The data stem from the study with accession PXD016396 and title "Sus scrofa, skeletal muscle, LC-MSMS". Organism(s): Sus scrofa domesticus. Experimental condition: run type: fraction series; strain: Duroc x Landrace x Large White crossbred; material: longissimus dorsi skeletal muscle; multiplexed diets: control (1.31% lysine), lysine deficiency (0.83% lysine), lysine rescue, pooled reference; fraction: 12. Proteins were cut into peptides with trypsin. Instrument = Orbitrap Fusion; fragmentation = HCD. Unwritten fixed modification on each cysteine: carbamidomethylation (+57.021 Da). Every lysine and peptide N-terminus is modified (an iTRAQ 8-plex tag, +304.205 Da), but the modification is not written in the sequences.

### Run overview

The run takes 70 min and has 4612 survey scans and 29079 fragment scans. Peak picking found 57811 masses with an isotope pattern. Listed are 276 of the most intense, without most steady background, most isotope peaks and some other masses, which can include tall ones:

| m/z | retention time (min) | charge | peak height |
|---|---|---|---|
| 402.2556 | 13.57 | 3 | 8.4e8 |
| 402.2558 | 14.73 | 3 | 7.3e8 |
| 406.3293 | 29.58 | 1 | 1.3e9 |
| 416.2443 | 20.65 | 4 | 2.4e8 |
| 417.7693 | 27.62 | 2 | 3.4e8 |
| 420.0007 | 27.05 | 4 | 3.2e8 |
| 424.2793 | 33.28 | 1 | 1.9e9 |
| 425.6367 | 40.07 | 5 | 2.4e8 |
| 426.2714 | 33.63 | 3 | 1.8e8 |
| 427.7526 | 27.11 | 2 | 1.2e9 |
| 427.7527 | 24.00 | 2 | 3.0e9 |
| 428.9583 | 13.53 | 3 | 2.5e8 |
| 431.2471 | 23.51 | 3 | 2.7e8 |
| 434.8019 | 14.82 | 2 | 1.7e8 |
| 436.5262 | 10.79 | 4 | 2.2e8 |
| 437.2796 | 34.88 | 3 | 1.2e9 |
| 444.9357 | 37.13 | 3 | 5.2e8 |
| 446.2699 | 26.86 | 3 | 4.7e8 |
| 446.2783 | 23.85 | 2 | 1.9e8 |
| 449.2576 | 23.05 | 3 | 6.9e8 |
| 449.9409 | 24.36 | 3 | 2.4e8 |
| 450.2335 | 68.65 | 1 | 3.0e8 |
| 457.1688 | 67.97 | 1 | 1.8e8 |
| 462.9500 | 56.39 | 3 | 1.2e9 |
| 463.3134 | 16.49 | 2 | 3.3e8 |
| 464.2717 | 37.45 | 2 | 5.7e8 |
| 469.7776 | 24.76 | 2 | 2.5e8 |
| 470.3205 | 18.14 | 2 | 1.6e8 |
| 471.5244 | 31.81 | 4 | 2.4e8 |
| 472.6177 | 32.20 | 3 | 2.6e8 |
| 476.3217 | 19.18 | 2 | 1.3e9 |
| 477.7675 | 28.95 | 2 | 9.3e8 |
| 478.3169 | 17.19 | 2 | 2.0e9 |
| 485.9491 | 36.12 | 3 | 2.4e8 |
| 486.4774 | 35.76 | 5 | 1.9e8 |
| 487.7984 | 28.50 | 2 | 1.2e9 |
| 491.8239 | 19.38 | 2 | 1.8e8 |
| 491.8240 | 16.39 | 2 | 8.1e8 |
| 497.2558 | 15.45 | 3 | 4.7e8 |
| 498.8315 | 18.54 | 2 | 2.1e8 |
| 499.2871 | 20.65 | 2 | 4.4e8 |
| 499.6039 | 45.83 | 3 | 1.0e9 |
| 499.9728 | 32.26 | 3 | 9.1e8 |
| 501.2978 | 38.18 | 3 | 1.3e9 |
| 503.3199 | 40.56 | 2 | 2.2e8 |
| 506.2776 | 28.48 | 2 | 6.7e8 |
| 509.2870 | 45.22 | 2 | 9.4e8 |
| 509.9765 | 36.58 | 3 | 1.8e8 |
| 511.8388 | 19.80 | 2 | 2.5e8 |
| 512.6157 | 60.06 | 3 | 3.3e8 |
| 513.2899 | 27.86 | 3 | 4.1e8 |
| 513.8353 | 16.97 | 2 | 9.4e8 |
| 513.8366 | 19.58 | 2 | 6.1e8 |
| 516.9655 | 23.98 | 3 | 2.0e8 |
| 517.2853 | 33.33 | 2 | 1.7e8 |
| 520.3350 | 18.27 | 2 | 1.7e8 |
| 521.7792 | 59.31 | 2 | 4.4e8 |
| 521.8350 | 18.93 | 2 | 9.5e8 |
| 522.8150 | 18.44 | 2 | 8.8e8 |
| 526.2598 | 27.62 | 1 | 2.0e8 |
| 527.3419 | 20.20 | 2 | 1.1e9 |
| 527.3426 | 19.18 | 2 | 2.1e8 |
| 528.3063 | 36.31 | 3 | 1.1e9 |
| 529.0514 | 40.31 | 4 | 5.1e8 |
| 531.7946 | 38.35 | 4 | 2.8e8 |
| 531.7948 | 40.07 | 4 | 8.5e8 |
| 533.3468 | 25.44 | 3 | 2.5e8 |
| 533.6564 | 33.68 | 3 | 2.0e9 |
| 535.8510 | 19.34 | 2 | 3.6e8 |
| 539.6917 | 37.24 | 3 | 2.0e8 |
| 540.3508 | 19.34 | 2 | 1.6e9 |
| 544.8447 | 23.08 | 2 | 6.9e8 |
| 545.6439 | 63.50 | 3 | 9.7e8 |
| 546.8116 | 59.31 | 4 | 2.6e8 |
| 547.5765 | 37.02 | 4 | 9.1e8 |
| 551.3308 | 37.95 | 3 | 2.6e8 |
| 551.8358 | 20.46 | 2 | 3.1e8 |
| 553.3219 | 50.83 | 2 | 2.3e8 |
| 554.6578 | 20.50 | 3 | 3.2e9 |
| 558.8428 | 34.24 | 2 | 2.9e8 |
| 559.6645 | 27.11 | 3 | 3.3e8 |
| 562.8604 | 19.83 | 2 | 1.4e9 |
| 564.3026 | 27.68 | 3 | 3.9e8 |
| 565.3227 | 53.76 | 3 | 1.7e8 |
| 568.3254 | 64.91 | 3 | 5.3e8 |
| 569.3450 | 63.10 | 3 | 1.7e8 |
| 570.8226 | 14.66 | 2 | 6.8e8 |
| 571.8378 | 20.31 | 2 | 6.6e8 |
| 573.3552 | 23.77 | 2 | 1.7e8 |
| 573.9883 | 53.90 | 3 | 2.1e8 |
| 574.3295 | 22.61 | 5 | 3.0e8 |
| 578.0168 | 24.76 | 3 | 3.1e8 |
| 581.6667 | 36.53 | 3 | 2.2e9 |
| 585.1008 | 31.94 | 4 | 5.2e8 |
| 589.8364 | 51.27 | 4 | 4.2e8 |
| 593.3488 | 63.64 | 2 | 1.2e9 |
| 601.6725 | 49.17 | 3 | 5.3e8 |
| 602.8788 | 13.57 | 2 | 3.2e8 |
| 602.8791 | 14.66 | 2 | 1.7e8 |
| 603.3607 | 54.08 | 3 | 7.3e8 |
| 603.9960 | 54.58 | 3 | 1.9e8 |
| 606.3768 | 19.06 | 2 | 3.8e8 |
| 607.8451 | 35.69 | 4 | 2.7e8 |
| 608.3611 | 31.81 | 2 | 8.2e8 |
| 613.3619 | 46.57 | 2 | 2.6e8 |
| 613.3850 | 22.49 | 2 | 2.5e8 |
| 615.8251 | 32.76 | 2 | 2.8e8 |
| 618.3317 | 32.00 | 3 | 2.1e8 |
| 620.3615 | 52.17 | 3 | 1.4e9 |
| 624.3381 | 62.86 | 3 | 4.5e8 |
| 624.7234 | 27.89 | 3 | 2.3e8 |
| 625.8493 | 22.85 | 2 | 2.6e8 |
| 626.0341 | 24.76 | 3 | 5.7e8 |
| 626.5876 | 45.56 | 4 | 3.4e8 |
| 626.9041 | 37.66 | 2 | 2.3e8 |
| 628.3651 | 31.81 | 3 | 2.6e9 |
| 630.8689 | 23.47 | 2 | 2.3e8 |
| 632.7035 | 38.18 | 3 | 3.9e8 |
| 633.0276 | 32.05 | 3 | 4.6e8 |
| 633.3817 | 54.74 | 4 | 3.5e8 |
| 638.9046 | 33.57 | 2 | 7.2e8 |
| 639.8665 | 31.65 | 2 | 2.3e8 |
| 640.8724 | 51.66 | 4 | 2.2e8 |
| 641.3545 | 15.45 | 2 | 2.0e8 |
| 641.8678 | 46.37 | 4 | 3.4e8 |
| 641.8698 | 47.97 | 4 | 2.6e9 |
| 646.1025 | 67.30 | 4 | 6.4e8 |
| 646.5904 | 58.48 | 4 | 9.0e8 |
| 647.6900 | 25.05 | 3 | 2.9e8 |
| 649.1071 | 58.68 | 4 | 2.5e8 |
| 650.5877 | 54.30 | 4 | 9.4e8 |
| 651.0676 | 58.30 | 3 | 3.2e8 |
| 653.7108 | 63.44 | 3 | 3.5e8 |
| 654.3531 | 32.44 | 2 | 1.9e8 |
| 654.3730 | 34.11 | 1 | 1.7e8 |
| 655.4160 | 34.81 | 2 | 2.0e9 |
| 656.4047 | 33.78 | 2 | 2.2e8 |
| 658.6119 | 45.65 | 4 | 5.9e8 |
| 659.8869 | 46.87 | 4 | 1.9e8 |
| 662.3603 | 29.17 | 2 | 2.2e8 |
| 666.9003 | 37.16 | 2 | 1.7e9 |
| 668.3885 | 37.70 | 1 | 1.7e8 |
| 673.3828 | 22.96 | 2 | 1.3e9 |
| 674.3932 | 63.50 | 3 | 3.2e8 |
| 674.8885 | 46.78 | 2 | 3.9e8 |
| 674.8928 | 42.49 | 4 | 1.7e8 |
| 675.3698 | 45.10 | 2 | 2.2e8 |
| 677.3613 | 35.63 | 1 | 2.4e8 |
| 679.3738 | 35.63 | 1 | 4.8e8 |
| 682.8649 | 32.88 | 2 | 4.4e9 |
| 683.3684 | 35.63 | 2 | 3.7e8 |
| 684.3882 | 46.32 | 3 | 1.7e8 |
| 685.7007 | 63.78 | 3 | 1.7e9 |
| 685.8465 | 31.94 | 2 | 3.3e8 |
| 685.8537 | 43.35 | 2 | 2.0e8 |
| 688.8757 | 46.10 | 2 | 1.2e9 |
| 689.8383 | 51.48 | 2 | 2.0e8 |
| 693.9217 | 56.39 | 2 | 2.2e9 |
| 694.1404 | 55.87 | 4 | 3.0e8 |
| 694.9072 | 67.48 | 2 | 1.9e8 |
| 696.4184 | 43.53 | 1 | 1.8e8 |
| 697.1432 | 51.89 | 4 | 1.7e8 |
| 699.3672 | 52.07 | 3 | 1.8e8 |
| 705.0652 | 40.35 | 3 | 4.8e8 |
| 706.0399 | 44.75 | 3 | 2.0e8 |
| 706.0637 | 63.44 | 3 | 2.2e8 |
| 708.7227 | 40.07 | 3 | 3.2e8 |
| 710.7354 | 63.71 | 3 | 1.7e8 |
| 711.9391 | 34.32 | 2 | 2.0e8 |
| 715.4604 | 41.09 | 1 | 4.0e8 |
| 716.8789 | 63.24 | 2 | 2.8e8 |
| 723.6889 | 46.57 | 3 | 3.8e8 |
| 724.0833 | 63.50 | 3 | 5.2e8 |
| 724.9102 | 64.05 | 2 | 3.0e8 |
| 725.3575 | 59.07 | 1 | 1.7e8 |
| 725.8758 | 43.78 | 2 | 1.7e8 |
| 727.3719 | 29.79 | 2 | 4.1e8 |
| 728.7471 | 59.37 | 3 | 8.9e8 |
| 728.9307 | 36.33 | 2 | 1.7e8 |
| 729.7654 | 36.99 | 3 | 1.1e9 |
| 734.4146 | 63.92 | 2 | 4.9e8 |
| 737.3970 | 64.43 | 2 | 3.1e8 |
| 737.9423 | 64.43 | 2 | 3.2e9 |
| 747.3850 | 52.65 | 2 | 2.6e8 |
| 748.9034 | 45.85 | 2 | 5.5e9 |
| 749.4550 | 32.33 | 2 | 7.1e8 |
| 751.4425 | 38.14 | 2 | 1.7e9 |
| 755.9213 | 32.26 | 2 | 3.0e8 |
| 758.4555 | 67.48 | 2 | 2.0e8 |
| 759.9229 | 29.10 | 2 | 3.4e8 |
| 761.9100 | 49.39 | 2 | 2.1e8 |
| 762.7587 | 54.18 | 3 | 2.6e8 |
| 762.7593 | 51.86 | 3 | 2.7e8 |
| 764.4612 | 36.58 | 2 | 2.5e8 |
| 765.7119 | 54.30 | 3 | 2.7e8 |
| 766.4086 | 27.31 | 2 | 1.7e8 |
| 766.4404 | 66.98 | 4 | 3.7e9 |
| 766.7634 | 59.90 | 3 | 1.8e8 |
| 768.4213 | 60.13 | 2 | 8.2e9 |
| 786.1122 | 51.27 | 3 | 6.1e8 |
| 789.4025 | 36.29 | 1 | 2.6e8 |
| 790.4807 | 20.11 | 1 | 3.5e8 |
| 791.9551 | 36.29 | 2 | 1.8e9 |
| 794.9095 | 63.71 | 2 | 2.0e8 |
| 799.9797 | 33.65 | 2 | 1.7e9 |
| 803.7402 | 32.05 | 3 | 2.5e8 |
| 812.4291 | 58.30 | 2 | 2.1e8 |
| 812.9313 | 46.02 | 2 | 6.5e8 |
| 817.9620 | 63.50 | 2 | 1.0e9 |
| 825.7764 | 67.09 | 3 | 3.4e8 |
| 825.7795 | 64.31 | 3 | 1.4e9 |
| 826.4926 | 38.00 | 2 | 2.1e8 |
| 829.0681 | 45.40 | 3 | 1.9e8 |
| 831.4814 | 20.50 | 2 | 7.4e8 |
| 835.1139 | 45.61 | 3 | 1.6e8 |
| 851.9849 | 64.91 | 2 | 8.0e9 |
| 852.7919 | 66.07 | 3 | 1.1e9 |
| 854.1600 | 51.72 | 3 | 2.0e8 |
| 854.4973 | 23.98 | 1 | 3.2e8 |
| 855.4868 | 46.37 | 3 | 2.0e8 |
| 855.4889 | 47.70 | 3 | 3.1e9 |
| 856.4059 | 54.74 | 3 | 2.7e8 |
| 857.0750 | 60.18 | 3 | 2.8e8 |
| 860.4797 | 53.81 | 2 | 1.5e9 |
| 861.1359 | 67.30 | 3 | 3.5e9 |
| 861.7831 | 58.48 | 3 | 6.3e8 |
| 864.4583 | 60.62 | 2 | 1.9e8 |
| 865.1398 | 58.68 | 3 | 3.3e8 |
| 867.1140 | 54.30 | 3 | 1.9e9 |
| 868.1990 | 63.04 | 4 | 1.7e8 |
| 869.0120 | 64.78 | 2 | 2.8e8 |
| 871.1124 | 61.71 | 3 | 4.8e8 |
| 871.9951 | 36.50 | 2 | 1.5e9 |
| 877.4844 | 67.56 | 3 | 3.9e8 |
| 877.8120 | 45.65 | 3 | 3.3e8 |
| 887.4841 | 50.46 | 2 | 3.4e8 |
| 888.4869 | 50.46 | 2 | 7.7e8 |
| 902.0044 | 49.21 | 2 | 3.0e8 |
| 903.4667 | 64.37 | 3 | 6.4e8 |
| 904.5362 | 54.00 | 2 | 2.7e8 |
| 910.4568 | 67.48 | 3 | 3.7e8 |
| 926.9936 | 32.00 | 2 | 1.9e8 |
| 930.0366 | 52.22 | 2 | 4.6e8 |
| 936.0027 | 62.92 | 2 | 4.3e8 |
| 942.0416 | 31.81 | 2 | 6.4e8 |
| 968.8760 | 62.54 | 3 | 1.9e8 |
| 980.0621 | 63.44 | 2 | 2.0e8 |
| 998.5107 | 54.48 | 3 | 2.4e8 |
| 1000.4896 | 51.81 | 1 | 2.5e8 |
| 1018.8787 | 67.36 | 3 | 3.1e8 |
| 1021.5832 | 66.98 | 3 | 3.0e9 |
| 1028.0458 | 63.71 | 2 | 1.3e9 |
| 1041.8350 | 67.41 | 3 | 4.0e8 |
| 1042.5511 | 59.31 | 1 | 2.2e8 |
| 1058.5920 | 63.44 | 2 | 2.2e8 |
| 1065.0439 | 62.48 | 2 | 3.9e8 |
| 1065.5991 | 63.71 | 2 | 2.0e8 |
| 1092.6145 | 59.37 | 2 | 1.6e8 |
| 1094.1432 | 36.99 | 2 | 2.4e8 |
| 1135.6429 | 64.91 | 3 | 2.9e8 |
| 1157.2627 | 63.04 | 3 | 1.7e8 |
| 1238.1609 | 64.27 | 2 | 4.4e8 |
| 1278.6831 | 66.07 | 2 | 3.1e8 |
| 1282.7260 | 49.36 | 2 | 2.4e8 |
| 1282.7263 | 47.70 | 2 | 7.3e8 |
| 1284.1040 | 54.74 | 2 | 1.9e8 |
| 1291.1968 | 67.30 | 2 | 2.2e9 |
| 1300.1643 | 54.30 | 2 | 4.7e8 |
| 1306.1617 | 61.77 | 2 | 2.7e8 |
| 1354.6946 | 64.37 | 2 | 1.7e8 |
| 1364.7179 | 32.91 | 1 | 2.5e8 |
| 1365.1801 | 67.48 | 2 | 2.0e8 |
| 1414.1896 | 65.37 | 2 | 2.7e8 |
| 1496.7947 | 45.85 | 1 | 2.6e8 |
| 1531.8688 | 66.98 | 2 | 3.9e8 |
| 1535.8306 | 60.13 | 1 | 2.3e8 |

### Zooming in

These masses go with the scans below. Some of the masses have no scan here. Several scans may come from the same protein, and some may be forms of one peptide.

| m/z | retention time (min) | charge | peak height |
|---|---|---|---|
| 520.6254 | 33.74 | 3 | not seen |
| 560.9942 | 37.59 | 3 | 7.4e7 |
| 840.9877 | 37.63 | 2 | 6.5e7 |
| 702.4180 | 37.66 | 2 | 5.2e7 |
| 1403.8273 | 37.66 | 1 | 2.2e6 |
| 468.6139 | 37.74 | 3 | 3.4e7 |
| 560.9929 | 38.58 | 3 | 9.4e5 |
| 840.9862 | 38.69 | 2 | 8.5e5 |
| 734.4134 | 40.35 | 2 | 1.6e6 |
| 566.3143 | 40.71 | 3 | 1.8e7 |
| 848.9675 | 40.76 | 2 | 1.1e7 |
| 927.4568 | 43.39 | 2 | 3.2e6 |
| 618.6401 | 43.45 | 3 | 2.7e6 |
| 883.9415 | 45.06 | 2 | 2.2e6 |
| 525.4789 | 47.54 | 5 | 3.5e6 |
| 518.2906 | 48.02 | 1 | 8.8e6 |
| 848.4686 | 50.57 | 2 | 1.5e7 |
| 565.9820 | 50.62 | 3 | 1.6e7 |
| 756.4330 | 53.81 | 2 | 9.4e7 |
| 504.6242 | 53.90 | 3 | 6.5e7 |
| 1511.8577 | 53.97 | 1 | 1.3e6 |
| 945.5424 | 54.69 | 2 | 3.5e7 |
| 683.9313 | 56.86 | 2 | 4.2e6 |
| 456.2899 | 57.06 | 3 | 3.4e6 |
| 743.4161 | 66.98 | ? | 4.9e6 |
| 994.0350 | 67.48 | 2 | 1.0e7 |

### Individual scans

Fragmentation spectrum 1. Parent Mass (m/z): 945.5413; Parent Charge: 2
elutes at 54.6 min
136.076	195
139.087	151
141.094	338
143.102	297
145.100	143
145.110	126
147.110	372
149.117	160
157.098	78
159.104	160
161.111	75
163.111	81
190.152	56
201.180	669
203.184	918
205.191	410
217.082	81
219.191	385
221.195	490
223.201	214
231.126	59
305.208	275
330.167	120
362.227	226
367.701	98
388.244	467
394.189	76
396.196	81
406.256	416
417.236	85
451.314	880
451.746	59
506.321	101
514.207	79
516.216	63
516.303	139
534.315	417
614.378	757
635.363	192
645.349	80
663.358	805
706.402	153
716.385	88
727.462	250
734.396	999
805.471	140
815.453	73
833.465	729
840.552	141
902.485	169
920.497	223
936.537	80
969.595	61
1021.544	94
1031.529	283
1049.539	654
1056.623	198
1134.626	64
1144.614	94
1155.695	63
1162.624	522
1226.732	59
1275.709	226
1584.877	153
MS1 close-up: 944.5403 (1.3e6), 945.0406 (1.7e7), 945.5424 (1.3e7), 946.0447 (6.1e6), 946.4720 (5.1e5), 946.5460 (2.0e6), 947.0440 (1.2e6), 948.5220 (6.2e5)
Labelled peaks: {"451.314": "y1", "614.378": "y2", "727.462": "y3", "840.552": "y4", "969.595": "y5", "1056.623": "y6", "1155.695": "y7", "1226.732": "y8", "406.256": "b1", "534.315": "b2", "663.358": "b3", "734.396": "b4", "833.465": "b5", "920.497": "b6", "1049.539": "b7", "1162.624": "b8", "1275.709": "b9", "516.303": "b2-H2O", "645.349": "b3-H2O", "716.385": "b4-H2O", "815.453": "b5-H2O", "902.485": "b6-H2O", "1031.529": "b7-H2O", "1144.614": "b8-H2O", "506.321": "a2", "635.363": "a3", "706.402": "a4", "805.471": "a5", "1021.544": "a7", "1134.626": "a8", "936.537": "p-NH3^2+", "217.082": "internal SE", "330.167": "internal SEL", "136.076": "imm. Y"}
Potential peptides:
1) TQEAVSELIYK selected as M+1 | 99%
Source protein: Nebulin isoform 3 (A0A481BBQ7)

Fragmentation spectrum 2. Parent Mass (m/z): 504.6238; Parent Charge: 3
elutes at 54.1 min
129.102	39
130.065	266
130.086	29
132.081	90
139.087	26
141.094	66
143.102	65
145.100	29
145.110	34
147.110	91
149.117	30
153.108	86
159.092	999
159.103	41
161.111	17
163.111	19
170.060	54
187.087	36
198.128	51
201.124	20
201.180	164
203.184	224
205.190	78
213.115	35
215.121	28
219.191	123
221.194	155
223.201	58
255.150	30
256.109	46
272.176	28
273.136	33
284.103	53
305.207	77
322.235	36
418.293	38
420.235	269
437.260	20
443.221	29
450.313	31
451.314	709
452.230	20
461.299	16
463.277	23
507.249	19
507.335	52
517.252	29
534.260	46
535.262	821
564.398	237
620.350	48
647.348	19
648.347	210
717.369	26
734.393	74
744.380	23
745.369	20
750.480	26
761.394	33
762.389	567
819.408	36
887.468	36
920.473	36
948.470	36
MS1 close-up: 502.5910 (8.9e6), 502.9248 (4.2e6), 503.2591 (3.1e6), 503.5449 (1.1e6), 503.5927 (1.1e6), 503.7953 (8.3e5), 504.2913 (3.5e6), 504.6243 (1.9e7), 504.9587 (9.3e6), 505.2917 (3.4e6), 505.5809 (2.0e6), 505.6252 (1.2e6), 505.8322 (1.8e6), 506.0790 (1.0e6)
Labelled peaks: {"451.314": "y1", "564.398": "y2", "750.480": "y3", "420.235": "b1", "535.262": "b2", "648.347": "b3", "762.389": "b4", "948.470": "b5", "517.252": "b2-H2O", "744.380": "b4-H2O", "745.369": "b4-NH3", "620.350": "a3", "734.393": "a4", "920.473": "a5", "159.092": "imm. W"}
Potential peptides:
1) DDLNWLK | 99%
Source protein: Nebulin isoform 3 (A0A481BBQ7)

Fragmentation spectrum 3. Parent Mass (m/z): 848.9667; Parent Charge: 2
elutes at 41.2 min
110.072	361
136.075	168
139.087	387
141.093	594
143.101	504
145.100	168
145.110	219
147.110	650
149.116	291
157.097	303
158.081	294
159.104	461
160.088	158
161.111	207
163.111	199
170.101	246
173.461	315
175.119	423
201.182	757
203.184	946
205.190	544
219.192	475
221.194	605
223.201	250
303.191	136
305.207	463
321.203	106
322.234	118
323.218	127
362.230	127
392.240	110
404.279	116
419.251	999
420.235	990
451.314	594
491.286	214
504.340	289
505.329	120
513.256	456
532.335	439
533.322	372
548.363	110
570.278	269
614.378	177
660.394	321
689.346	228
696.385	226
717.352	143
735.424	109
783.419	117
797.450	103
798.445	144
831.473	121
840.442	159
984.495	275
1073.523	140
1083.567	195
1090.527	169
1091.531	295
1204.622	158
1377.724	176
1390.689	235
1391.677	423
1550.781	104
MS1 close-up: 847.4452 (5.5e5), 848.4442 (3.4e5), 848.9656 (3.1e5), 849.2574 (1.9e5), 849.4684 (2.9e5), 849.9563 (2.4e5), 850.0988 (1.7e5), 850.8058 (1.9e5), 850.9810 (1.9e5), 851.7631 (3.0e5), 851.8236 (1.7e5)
Labelled peaks: {"451.314": "y1", "614.378": "y2", "420.235": "b1", "533.322": "b2", "696.385": "b3", "783.419": "b4", "984.495": "b6", "1083.567": "b7", "392.240": "a1", "505.329": "a2", "136.075": "imm. Y"}
Potential peptides:
1) DLYSSNVYK | 99%
Source protein: Nebulin isoform 3 (A0A481BBQ7)

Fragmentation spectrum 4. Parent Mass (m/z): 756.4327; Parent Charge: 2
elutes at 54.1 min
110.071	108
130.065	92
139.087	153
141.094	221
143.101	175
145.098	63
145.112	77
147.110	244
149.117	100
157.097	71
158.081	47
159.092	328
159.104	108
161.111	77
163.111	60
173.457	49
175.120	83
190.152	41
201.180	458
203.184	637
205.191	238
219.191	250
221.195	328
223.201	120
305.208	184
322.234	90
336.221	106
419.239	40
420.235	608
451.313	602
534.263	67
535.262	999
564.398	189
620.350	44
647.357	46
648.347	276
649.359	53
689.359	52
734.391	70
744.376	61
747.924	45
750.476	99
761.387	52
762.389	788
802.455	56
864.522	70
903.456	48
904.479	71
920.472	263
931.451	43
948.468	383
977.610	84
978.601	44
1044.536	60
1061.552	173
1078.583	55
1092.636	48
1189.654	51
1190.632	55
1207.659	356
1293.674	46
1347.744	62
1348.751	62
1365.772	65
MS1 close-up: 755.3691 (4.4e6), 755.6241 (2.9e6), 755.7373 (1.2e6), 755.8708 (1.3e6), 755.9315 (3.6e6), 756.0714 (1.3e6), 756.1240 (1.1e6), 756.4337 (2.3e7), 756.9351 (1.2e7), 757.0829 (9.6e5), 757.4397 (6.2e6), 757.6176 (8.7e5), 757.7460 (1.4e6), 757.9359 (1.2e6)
The same neutral mass as scan 2, at another charge and at about the same time. Recurring here: that scan's b1, b2, b3, b4, b5, y1, y2 and y3.
Labelled peaks: {"451.313": "y1", "564.398": "y2", "750.476": "y3", "864.522": "y4", "977.610": "y5", "1092.636": "y6", "420.235": "b1", "535.262": "b2", "648.347": "b3", "762.389": "b4", "948.468": "b5", "1061.552": "b6", "744.376": "b4-H2O", "931.451": "b5-NH3", "1044.536": "b6-NH3", "620.350": "a3", "734.391": "a4", "920.472": "a5", "747.924": "p-NH3^2+", "159.092": "imm. W"}
Potential peptides:
1) DDLNWLK | 99%
Source protein: Nebulin isoform 3 (A0A481BBQ7)

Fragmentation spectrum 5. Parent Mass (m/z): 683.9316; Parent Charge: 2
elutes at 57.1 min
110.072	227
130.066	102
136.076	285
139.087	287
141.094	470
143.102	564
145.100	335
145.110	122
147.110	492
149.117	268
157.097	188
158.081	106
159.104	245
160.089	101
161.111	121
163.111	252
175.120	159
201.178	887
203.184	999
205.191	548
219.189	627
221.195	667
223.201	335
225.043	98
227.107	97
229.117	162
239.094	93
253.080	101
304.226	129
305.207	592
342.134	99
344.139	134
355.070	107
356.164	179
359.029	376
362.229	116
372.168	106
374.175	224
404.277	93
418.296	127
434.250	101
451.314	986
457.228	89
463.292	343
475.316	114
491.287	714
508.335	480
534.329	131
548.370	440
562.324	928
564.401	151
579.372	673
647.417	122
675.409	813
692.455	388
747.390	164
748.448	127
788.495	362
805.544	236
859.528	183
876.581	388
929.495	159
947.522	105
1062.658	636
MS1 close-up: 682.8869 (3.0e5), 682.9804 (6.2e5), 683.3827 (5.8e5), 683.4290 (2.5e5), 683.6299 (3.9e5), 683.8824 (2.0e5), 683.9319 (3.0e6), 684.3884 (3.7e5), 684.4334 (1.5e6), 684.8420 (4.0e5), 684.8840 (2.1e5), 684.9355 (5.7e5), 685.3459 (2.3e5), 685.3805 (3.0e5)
Labelled peaks: {"451.314": "y1", "508.335": "y2", "579.372": "y3", "692.455": "y4", "805.544": "y5", "876.581": "y6", "491.287": "b1", "562.324": "b2", "675.409": "b3", "788.495": "b4", "859.528": "b5", "463.292": "a1", "534.329": "a2", "647.417": "a3"}
Potential peptides:
1) WALIAGK | 98%
Source protein: Nebulin isoform 3 (A0A481BBQ7)

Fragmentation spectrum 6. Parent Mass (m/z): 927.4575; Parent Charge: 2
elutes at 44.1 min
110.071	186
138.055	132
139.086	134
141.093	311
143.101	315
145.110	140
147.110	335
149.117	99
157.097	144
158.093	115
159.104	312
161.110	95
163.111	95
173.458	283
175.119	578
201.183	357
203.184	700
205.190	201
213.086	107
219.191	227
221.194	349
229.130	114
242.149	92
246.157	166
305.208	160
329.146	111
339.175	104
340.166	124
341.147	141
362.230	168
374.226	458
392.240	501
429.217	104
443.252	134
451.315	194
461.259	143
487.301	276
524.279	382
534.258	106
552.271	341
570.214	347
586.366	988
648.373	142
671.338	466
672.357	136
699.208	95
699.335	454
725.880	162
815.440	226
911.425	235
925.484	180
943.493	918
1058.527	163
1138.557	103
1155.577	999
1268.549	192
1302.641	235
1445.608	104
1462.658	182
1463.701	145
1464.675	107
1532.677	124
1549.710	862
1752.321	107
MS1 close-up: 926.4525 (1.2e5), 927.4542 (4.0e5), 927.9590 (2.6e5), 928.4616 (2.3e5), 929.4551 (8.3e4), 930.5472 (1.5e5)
Labelled peaks: {"175.119": "y1", "246.157": "y2", "487.301": "y4", "586.366": "y5", "815.440": "y7", "943.493": "y8", "1058.527": "y9", "1155.577": "y10", "1302.641": "y11", "1462.658": "y12", "392.240": "b1", "552.271": "b2", "699.335": "b3", "911.425": "b5", "1268.549": "b8", "158.093": "y1-NH3", "229.130": "y2-NH3", "925.484": "y8-H2O", "1138.557": "y10-NH3", "534.258": "b2-H2O", "1463.701": "b10-NH3", "524.279": "a2", "671.338": "a3", "213.086": "internal PD", "242.149": "internal IQ", "329.146": "internal NDV", "341.147": "internal PDQ", "570.214": "internal PDQND"}
Potential peptides:
1) SCFPDQNDVIQAR | 99%
Source protein: Nebulin isoform 3 (A0A481BBQ7)

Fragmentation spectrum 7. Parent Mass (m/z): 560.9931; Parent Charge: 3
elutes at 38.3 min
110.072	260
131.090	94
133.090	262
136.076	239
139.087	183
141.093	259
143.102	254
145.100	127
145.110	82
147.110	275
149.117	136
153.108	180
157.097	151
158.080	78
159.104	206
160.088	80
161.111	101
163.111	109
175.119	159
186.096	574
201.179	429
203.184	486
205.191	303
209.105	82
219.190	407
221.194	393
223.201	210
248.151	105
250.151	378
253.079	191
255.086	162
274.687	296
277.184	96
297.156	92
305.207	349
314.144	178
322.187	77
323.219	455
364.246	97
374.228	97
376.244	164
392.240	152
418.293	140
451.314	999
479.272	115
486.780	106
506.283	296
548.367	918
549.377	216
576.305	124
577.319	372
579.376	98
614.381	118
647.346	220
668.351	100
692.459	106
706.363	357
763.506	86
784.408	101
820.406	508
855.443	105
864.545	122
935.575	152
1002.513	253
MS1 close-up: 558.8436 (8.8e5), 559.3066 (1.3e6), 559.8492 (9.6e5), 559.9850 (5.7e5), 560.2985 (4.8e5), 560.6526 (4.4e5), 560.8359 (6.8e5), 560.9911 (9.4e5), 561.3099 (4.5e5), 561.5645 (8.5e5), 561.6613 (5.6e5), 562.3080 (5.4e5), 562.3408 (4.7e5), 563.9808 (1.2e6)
Labelled peaks: {"451.314": "y1", "548.367": "y2", "274.687": "y2^2+", "392.240": "b1", "506.283": "b2", "577.319": "b3", "706.363": "b4", "820.406": "b5", "1002.513": "b7-H2O", "364.246": "a1", "305.207": "intact tag"}
Potential peptides:
1) SNAENISIPK | 99%
Source protein: Nebulin isoform 3 (A0A481BBQ7)

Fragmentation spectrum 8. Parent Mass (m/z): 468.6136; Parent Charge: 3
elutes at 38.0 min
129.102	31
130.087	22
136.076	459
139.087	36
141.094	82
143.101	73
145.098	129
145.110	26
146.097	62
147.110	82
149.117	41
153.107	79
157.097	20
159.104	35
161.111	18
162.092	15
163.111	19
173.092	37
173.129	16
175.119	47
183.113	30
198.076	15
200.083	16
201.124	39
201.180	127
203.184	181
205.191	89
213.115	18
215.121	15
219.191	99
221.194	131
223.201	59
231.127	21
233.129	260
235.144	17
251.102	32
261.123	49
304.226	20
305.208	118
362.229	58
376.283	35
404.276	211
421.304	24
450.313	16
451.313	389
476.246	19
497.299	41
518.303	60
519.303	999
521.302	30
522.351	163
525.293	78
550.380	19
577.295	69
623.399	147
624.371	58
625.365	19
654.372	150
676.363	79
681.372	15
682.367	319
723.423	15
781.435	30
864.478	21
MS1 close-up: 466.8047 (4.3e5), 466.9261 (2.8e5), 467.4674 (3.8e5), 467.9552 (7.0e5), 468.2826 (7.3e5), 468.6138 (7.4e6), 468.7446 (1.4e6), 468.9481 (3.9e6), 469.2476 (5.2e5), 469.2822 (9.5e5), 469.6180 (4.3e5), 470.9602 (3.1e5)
Labelled peaks: {"451.313": "y1", "522.351": "y2", "623.399": "y3", "404.276": "b1", "519.303": "b2", "682.367": "b3", "781.435": "b4", "864.478": "b5-H2O", "376.283": "a1", "654.372": "a3", "173.092": "internal TA", "136.076": "imm. Y", "305.208": "intact tag"}
Potential peptides:
1) VDYVTAK | 99%
Source protein: Nebulin isoform 3 (A0A481BBQ7)

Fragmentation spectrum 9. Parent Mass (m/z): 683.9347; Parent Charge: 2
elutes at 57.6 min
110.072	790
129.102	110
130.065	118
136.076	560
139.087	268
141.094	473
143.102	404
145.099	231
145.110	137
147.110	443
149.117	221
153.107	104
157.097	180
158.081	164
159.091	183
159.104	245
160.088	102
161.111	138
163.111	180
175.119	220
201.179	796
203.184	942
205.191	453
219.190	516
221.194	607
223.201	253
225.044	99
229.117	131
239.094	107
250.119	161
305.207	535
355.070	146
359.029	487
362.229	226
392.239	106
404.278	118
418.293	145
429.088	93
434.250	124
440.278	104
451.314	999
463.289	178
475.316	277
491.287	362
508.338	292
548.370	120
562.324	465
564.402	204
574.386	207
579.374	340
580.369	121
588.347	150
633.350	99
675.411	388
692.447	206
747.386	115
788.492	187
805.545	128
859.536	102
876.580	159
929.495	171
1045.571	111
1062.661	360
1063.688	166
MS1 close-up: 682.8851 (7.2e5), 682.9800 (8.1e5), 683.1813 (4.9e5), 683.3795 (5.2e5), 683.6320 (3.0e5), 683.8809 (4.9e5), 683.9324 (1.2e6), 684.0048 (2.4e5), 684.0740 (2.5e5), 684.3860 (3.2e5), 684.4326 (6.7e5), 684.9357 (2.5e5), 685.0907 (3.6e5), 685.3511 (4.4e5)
Same precursor as scan 5 and at about the same time. The peaks in common include scan 5's b4, b5, y1, y2, y3, y4, y5 and y6.
Labelled peaks: {"451.314": "y1", "508.338": "y2", "579.374": "y3", "692.447": "y4", "805.545": "y5", "876.580": "y6", "491.287": "b1", "562.324": "b2", "675.411": "b3", "788.492": "b4", "859.536": "b5", "463.289": "a1", "159.091": "imm. W"}
Potential peptides:
1) WALIAGK | 98%
Source protein: Nebulin isoform 3 (A0A481BBQ7)

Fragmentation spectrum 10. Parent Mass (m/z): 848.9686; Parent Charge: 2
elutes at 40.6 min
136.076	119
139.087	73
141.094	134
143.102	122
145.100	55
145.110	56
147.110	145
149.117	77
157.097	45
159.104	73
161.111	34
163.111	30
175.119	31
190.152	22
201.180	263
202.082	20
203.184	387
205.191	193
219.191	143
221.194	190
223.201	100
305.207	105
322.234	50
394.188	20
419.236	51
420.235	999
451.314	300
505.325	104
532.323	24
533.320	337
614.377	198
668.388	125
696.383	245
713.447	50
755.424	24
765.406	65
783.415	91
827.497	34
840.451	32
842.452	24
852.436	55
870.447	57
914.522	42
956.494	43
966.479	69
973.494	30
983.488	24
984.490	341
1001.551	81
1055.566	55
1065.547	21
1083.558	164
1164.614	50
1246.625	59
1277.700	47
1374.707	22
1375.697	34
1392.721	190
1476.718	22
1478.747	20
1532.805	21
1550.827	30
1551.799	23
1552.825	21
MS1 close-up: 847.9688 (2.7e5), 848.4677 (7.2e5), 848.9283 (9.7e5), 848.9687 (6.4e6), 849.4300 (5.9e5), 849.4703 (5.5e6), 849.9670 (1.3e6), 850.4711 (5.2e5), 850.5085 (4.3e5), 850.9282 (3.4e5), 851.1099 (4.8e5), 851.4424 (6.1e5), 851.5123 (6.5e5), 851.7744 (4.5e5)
The same precursor as scan 3. The peaks in common include that scan's b1, b2, b3, b4, b6, b7, y1 and y2.
Labelled peaks: {"451.314": "y1", "614.377": "y2", "713.447": "y3", "827.497": "y4", "914.522": "y5", "1001.551": "y6", "1164.614": "y7", "1277.700": "y8", "420.235": "b1", "533.320": "b2", "696.383": "b3", "783.415": "b4", "870.447": "b5", "984.490": "b6", "1083.558": "b7", "1246.625": "b8", "765.406": "b4-H2O", "852.436": "b5-H2O", "966.479": "b6-H2O", "1065.547": "b7-H2O", "505.325": "a2", "668.388": "a3", "755.424": "a4", "842.452": "a5", "956.494": "a6", "1055.566": "a7", "840.451": "p-NH3^2+", "202.082": "internal SN", "136.076": "imm. Y"}
Potential peptides:
1) DLYSSNVYK | 99%
Source protein: Nebulin isoform 3 (A0A481BBQ7)

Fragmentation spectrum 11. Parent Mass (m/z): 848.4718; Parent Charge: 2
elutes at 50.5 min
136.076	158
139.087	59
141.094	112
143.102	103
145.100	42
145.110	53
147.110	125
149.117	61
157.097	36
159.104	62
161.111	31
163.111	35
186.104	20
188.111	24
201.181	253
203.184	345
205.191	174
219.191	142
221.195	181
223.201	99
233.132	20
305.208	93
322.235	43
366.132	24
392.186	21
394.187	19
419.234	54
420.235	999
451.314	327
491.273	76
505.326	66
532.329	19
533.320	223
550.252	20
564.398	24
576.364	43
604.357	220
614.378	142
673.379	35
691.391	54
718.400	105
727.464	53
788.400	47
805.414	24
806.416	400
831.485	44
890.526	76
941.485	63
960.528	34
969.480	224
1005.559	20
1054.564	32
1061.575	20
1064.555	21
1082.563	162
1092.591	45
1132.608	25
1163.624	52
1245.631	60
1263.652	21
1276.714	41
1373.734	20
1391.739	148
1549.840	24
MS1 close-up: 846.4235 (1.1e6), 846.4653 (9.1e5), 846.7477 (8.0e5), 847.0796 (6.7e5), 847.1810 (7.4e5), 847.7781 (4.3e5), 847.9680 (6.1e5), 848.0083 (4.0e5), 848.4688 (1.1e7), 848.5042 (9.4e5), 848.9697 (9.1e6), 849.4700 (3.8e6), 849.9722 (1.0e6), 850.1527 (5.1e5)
Labelled peaks: {"451.314": "y1", "614.378": "y2", "727.464": "y3", "890.526": "y4", "1005.559": "y5", "1092.591": "y6", "1163.624": "y7", "1276.714": "y8", "420.235": "b1", "533.320": "b2", "604.357": "b3", "691.391": "b4", "806.416": "b5", "969.480": "b6", "1082.563": "b7", "1245.631": "b8", "673.379": "b4-H2O", "788.400": "b5-H2O", "1064.555": "b7-H2O", "505.326": "a2", "576.364": "a3", "941.485": "a6", "1054.564": "a7", "136.076": "imm. Y"}
Potential peptides:
1) DIASDYLYK | 99%
Source protein: Nebulin isoform 3 (A0A481BBQ7)

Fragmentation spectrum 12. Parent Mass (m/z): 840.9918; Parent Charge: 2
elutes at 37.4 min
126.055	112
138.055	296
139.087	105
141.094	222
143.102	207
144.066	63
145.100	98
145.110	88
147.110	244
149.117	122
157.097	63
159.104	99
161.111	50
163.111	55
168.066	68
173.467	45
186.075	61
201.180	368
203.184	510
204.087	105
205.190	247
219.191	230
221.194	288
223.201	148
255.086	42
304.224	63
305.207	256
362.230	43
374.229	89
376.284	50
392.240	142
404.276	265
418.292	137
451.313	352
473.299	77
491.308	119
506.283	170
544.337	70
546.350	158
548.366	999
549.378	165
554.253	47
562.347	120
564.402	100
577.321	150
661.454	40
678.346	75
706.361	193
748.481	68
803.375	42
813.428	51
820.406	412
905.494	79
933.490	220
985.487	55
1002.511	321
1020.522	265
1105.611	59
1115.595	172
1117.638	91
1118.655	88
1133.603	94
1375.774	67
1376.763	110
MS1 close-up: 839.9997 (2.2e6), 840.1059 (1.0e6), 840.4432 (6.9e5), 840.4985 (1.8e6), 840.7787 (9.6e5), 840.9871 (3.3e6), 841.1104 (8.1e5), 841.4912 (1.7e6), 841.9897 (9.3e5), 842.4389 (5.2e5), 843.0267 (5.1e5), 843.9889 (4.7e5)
Same neutral mass as scan 7, at another charge. The peaks in common include that scan's b1, b2, b3, b4, b5, y1 and y2.
Labelled peaks: {"451.313": "y1", "548.366": "y2", "661.454": "y3", "748.481": "y4", "392.240": "b1", "506.283": "b2", "577.321": "b3", "706.361": "b4", "820.406": "b5", "933.490": "b6", "1020.522": "b7", "1133.603": "b8", "803.375": "b5-NH3", "1002.511": "b7-H2O", "1115.595": "b8-H2O", "905.494": "a6", "1105.611": "a8"}
Potential peptides:
1) SNAENISIPK | 99%
Source protein: Nebulin isoform 3 (A0A481BBQ7)

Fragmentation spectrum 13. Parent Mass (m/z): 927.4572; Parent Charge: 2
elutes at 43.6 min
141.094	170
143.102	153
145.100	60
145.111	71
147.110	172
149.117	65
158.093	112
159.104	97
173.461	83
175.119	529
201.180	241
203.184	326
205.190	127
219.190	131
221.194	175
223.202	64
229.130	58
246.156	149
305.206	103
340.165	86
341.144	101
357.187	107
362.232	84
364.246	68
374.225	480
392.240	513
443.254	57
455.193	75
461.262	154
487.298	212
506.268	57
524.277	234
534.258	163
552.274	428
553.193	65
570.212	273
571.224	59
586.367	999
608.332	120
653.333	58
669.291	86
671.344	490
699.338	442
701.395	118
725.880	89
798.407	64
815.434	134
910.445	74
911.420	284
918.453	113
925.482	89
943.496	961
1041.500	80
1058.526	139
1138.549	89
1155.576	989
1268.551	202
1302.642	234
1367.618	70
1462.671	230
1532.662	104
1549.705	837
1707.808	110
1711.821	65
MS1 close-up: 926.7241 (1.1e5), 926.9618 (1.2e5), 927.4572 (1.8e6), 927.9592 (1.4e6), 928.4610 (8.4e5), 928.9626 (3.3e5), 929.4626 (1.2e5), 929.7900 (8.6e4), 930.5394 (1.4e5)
Same precursor as scan 6 and at about the same time. Shared peaks include that scan's y4, y5, y7, y8, y9, y10, y11 and y12.
Labelled peaks: {"175.119": "y1", "246.156": "y2", "487.298": "y4", "586.367": "y5", "701.395": "y6", "815.434": "y7", "943.496": "y8", "1058.526": "y9", "1155.576": "y10", "1302.642": "y11", "1462.671": "y12", "392.240": "b1", "552.274": "b2", "699.338": "b3", "911.420": "b5", "1268.551": "b8", "1367.618": "b9", "158.093": "y1-NH3", "229.130": "y2-NH3", "357.187": "y3-NH3", "798.407": "y7-NH3", "925.482": "y8-H2O", "1041.500": "y9-NH3", "1138.549": "y10-NH3", "534.258": "b2-H2O", "364.246": "a1", "524.277": "a2", "671.344": "a3", "918.453": "p-H2O^2+", "341.144": "internal PDQ", "570.212": "internal PDQND"}
Potential peptides:
1) SCFPDQNDVIQAR | 99%
Source protein: Nebulin isoform 3 (A0A481BBQ7)

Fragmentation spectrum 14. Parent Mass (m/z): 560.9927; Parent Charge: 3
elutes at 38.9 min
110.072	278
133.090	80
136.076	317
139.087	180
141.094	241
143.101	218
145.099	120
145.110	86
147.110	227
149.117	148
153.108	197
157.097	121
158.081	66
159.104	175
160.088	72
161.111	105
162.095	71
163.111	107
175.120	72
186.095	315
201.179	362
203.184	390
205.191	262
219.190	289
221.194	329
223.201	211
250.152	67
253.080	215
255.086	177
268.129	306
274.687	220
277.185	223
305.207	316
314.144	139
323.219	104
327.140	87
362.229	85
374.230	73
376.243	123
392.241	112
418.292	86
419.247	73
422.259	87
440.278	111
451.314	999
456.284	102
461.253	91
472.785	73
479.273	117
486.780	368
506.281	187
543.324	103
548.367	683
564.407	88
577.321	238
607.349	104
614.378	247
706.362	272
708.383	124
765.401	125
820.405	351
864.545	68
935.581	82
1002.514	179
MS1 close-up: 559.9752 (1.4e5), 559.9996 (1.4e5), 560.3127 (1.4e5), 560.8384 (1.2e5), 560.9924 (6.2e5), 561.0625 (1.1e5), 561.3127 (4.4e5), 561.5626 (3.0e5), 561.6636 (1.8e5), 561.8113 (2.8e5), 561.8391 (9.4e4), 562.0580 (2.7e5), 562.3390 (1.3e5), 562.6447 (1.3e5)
The same precursor as scan 7. The peaks in common include that scan's b1, b2, b3, b4, b5, y1, y2 and y2^2+.
Labelled peaks: {"451.314": "y1", "548.367": "y2", "274.687": "y2^2+", "392.241": "b1", "506.281": "b2", "577.321": "b3", "706.362": "b4", "820.405": "b5", "1002.514": "b7-H2O", "305.207": "intact tag"}
Potential peptides:
1) SNAENISIPK | 99%
Source protein: Nebulin isoform 3 (A0A481BBQ7)

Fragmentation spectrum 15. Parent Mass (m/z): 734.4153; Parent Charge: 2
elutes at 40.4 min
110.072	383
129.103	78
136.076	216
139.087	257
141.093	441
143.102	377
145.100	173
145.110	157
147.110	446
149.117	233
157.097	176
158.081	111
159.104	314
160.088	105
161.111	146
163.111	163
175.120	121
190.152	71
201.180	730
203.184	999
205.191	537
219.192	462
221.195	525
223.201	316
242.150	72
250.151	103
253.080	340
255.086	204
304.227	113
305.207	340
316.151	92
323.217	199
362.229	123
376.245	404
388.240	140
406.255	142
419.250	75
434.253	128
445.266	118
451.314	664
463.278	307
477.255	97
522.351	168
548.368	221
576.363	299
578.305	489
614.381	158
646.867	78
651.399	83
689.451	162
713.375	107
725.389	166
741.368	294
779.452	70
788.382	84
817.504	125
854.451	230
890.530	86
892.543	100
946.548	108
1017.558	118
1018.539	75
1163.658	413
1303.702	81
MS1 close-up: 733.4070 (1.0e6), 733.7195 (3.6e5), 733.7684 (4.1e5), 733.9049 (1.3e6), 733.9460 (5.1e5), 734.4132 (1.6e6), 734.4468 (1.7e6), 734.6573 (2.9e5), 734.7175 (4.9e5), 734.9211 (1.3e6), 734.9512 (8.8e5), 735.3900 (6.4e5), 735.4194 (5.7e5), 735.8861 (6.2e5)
Against scan 11, this peptide measures about 228.11 Da lighter. Recurring here: scan 11's y1, y2 and y4. Moved by the same mass: that scan's b3 to 376.245 (b1 here), b4 to 463.278 (b2 here), b5 to 578.305 (b3 here), b6 to 741.368 (b4 here), b7 to 854.451 (b5 here).
Labelled peaks: {"451.314": "y1", "614.381": "y2", "890.530": "y4", "376.245": "b1", "463.278": "b2", "578.305": "b3", "741.368": "b4", "854.451": "b5", "445.266": "b2-H2O", "713.375": "a4", "136.076": "imm. Y"}
Potential peptides:
1) ASDYLYK | 98%
Source protein: Nebulin isoform 3 (A0A481BBQ7)

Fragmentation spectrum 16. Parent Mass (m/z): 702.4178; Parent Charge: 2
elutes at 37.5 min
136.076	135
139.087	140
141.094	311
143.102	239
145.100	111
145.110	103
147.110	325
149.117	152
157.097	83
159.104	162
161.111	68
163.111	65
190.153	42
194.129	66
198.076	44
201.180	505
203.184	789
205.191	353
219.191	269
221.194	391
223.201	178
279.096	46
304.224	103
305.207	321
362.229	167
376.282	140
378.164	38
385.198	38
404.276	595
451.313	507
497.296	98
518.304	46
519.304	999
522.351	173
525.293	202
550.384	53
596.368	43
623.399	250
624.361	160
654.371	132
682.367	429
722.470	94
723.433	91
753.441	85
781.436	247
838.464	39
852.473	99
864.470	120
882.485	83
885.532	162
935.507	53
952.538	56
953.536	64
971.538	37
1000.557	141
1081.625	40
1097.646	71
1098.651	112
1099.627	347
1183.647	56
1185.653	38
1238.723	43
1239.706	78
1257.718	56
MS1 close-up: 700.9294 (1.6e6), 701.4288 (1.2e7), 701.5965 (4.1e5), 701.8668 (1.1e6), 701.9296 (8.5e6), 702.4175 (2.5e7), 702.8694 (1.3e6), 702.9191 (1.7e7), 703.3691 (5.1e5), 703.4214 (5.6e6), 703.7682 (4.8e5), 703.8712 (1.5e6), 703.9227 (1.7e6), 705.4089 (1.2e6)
Same neutral mass as scan 8, at another charge and at about the same time. Shared peaks include that scan's b1, b2, b3, b4, y1, y2 and y3.
Labelled peaks: {"451.313": "y1", "522.351": "y2", "623.399": "y3", "722.470": "y4", "885.532": "y5", "1000.557": "y6", "404.276": "b1", "519.304": "b2", "682.367": "b3", "781.436": "b4", "882.485": "b5", "864.470": "b5-H2O", "935.507": "b6-H2O", "376.282": "a1", "654.371": "a3", "753.441": "a4", "378.164": "internal DYV", "136.076": "imm. Y"}
Potential peptides:
1) VDYVTAK | 99%
Source protein: Nebulin isoform 3 (A0A481BBQ7)

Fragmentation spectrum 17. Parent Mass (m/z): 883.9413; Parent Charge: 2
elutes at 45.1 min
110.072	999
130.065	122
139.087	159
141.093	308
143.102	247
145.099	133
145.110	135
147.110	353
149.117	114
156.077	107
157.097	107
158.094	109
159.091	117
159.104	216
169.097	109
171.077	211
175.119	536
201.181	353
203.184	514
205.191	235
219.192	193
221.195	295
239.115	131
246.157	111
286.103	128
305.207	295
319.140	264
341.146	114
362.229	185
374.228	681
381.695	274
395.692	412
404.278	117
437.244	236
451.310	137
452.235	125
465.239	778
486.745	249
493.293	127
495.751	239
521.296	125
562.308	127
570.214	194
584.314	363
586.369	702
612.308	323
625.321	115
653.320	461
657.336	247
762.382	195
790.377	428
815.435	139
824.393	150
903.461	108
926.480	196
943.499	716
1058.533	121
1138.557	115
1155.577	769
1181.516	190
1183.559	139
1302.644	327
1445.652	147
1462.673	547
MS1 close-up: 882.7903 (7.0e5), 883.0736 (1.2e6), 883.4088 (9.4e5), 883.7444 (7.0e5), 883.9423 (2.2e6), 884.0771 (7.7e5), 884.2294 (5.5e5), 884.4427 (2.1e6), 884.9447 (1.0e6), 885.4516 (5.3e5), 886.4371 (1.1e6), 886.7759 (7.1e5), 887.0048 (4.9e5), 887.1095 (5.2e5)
Compared with scan 13, this peptide measures about 87.03 Da lighter. Recurring here: scan 13's y1, y2, y5, y7, y8, y9, y10 and y11. Shifted by that mass: scan 13's b2 to 465.239 (b1 here), b3 to 612.308 (b2 here), b5 to 824.393 (b4 here), b8 to 1181.516 (b7 here).
Labelled peaks: {"175.119": "y1", "246.157": "y2", "586.369": "y5", "815.435": "y7", "943.499": "y8", "1058.533": "y9", "1155.577": "y10", "1302.644": "y11", "465.239": "b1", "612.308": "b2", "824.393": "b4", "1181.516": "b7", "158.094": "y1-NH3", "926.480": "y8-NH3", "1138.557": "y10-NH3", "437.244": "a1", "584.314": "a2", "341.146": "internal PDQ", "570.214": "internal PDQND"}
Potential peptides:
1) CFPDQNDVIQAR | 99%
Source protein: Nebulin isoform 3 (A0A481BBQ7)

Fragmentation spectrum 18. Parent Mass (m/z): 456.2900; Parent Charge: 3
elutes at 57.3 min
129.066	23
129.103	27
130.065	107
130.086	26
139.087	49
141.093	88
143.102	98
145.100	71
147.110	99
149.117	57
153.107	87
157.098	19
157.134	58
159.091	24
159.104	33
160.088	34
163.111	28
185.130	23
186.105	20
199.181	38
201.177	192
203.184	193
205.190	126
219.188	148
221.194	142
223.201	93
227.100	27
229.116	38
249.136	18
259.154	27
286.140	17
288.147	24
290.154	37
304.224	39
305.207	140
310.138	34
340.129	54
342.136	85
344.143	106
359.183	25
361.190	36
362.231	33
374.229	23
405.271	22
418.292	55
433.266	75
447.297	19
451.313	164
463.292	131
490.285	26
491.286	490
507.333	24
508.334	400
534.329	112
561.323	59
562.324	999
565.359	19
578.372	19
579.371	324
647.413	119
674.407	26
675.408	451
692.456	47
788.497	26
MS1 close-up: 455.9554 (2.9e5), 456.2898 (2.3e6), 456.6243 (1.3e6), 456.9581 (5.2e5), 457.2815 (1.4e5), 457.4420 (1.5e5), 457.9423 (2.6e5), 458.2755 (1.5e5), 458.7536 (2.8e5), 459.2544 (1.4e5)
The same neutral mass as scan 5, in a different charge state and at about the same time. The peaks in common include that scan's b1, b2, b3, b4, y1, y2, y3 and y4.
Labelled peaks: {"451.313": "y1", "508.334": "y2", "579.371": "y3", "692.456": "y4", "491.286": "b1", "562.324": "b2", "675.408": "b3", "788.497": "b4", "463.292": "a1", "534.329": "a2", "647.413": "a3", "129.066": "internal AG", "159.091": "imm. W"}
Potential peptides:
1) WALIAGK | 98%
Source protein: Nebulin isoform 3 (A0A481BBQ7)

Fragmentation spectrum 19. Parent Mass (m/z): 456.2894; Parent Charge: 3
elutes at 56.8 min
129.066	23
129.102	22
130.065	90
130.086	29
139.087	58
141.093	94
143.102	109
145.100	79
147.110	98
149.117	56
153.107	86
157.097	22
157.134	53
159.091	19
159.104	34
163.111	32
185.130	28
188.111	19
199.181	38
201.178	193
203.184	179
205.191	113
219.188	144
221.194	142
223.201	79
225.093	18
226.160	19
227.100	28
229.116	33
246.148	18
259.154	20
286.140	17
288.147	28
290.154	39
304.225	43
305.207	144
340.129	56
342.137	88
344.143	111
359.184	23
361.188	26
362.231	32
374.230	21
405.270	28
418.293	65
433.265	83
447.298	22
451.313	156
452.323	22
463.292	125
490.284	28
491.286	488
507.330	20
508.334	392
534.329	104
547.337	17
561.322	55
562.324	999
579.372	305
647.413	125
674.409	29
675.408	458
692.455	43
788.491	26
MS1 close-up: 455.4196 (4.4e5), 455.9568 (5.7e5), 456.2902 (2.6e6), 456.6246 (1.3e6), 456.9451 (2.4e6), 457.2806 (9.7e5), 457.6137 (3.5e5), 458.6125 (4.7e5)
Same precursor as scan 18. Recurring here: that scan's b1, b2, b3, b4, y1, y2, y3 and y4.
Labelled peaks: {"451.313": "y1", "226.160": "y1^2+", "508.334": "y2", "579.372": "y3", "692.455": "y4", "491.286": "b1", "562.324": "b2", "675.408": "b3", "788.491": "b4", "463.292": "a1", "534.329": "a2", "647.413": "a3", "129.066": "internal AG", "159.091": "imm. W"}
Potential peptides:
1) WALIAGK | 95%
Source protein: Nebulin isoform 3 (A0A481BBQ7)

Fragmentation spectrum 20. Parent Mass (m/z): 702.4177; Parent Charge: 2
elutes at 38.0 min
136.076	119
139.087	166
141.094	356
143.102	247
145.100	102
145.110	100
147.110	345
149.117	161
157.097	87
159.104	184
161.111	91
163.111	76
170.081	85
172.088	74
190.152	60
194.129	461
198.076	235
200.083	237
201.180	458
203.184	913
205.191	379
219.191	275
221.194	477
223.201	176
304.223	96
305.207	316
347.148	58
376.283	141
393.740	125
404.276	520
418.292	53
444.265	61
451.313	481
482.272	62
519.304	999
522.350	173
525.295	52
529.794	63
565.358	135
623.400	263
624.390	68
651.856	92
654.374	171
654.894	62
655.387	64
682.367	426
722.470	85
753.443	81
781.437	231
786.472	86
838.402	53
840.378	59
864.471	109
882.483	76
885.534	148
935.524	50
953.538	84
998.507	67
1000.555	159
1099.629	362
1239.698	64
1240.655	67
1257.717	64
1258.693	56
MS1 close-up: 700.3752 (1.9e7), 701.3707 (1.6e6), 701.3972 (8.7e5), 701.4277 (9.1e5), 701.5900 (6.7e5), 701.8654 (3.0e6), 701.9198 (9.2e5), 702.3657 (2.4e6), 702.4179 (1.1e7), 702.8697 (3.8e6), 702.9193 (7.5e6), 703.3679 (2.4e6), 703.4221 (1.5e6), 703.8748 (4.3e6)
The same precursor as scan 16 and at about the same time. Recurring here: scan 16's b4, b5, y1, y2, y3, y4, y5 and y6.
Labelled peaks: {"451.313": "y1", "522.350": "y2", "623.400": "y3", "722.470": "y4", "885.534": "y5", "1000.555": "y6", "404.276": "b1", "519.304": "b2", "682.367": "b3", "781.437": "b4", "882.483": "b5", "953.538": "b6", "864.471": "b5-H2O", "935.524": "b6-H2O", "376.283": "a1", "654.374": "a3", "753.443": "a4", "136.076": "imm. Y"}
Potential peptides:
1) VDYVTAK | 99%
Source protein: Nebulin isoform 3 (A0A481BBQ7)

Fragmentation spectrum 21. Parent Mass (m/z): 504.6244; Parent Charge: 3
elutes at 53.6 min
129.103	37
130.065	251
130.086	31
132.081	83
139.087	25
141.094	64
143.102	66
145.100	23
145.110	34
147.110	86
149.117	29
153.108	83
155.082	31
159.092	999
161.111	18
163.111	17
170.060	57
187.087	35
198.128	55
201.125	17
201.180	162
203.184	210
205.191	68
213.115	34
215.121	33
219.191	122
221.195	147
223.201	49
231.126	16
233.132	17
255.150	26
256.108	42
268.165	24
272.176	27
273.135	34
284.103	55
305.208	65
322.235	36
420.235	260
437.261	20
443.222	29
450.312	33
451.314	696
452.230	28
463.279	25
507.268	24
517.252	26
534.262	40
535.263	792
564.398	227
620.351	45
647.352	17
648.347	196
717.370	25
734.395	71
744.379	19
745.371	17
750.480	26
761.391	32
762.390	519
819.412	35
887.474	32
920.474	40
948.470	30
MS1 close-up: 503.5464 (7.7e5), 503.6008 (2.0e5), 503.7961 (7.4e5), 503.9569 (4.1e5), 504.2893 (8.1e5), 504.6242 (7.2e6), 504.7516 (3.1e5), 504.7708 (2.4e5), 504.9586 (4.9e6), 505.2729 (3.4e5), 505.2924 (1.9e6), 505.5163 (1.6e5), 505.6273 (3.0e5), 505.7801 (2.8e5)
Same neutral mass as scan 4, at another charge. The peaks in common include scan 4's b1, b2, b3, b4, b5, y1, y2 and y3.
Labelled peaks: {"451.314": "y1", "564.398": "y2", "750.480": "y3", "420.235": "b1", "535.263": "b2", "648.347": "b3", "762.390": "b4", "948.470": "b5", "517.252": "b2-H2O", "744.379": "b4-H2O", "745.371": "b4-NH3", "507.268": "a2", "620.351": "a3", "734.395": "a4", "920.474": "a5", "159.092": "imm. W", "305.208": "intact tag"}
Potential peptides:
1) DDLNWLK | 98%
Source protein: Nebulin isoform 3 (A0A481BBQ7)

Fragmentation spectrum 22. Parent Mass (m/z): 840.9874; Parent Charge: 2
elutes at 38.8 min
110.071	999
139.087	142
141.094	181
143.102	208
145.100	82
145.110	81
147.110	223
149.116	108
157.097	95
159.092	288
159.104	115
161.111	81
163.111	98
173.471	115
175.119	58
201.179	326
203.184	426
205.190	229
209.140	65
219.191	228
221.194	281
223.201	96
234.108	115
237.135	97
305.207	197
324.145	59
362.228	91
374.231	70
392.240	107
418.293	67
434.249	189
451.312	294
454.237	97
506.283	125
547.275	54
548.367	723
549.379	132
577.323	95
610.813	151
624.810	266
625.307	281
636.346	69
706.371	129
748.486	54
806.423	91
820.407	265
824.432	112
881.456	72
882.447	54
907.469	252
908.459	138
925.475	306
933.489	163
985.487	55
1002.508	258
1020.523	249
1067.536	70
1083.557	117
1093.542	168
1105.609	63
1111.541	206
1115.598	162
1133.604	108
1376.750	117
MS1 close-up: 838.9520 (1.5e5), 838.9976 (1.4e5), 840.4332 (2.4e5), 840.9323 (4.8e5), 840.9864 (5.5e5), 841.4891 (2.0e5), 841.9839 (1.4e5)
The same neutral mass as scan 7, at another charge. Recurring here: scan 7's b1, b2, b3, b4, b5, y1 and y2.
Labelled peaks: {"451.312": "y1", "548.367": "y2", "748.486": "y4", "392.240": "b1", "506.283": "b2", "577.323": "b3", "706.371": "b4", "820.407": "b5", "933.489": "b6", "1020.523": "b7", "1133.604": "b8", "1002.508": "b7-H2O", "1115.598": "b8-H2O", "1105.609": "a8"}
Potential peptides:
1) SNAENISIPK | 99%
Source protein: Nebulin isoform 3 (A0A481BBQ7)

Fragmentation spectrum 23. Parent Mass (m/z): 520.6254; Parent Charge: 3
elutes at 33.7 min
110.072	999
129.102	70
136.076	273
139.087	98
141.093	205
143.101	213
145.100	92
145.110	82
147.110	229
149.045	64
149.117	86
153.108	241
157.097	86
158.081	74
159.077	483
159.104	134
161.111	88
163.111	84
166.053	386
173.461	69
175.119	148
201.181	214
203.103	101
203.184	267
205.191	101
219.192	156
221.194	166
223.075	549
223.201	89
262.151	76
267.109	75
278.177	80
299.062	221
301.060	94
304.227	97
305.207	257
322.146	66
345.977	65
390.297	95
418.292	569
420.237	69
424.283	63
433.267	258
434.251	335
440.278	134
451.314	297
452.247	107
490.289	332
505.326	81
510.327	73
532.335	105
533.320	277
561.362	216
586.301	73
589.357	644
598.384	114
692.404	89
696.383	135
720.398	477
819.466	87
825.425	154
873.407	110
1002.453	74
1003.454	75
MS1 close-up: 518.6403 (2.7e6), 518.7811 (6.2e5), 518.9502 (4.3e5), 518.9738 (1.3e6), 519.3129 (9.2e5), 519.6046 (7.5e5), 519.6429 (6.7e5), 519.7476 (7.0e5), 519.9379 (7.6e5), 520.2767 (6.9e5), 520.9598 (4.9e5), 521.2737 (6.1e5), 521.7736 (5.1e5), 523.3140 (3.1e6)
Labelled peaks: {"451.314": "y1", "598.384": "y2", "434.251": "b1", "533.320": "b2", "696.383": "b3", "825.425": "b4", "505.326": "a2", "110.072": "imm. H", "136.076": "imm. Y"}
Potential peptides:
1) EVYEHFK | 95%
Source protein: Nebulin isoform 3 (A0A481BBQ7)

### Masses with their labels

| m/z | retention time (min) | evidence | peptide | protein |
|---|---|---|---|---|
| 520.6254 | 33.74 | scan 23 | EVYEHFK | Nebulin isoform 3 (A0A481BBQ7) |
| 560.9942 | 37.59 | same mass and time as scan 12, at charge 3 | SNAENISIPK | Nebulin isoform 3 (A0A481BBQ7) |
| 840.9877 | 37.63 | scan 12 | SNAENISIPK | Nebulin isoform 3 (A0A481BBQ7) |
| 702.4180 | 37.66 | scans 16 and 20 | VDYVTAK | Nebulin isoform 3 (A0A481BBQ7) |
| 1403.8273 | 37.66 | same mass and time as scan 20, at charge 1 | VDYVTAK | Nebulin isoform 3 (A0A481BBQ7) |
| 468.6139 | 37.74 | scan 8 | VDYVTAK | Nebulin isoform 3 (A0A481BBQ7) |
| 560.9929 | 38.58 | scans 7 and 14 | SNAENISIPK | Nebulin isoform 3 (A0A481BBQ7) |
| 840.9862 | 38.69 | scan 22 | SNAENISIPK | Nebulin isoform 3 (A0A481BBQ7) |
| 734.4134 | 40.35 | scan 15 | ASDYLYK | Nebulin isoform 3 (A0A481BBQ7) |
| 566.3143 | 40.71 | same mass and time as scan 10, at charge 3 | DLYSSNVYK | Nebulin isoform 3 (A0A481BBQ7) |
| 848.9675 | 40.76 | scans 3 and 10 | DLYSSNVYK | Nebulin isoform 3 (A0A481BBQ7) |
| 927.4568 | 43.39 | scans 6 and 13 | SCFPDQNDVIQAR | Nebulin isoform 3 (A0A481BBQ7) |
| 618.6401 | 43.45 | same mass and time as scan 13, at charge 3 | SCFPDQNDVIQAR | Nebulin isoform 3 (A0A481BBQ7) |
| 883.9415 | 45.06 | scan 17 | CFPDQNDVIQAR | Nebulin isoform 3 (A0A481BBQ7) |
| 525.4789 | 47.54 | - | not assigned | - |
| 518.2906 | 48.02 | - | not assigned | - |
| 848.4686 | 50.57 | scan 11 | DIASDYLYK | Nebulin isoform 3 (A0A481BBQ7) |
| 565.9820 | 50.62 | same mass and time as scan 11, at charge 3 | DIASDYLYK | Nebulin isoform 3 (A0A481BBQ7) |
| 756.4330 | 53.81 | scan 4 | DDLNWLK | Nebulin isoform 3 (A0A481BBQ7) |
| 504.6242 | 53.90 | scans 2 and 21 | DDLNWLK | Nebulin isoform 3 (A0A481BBQ7) |
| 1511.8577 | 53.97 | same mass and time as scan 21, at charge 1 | DDLNWLK | Nebulin isoform 3 (A0A481BBQ7) |
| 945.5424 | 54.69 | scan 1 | TQEAVSELIYK selected as M+1 | Nebulin isoform 3 (A0A481BBQ7) |
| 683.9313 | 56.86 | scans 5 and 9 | WALIAGK | Nebulin isoform 3 (A0A481BBQ7) |
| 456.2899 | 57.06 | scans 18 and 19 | WALIAGK | Nebulin isoform 3 (A0A481BBQ7) |
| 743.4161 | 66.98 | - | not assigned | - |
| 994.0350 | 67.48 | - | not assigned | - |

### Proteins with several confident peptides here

- Scans 1, 2, 3, 4, 5, 6, 7, 8, 9, 10, 11, 12, 13, 14, 15, 16, 17, 18, 19, 20, 21, 22 and 23: 11 peptides of Nebulin isoform 3 (A0A481BBQ7). These scans cover residues 3730-3738, 3818-3830, 3899-3908, 4004-4010, 4134-4140, 4573-4579, 4669-4677, 4960-4966 and 5020-5030 of its 6704 residues.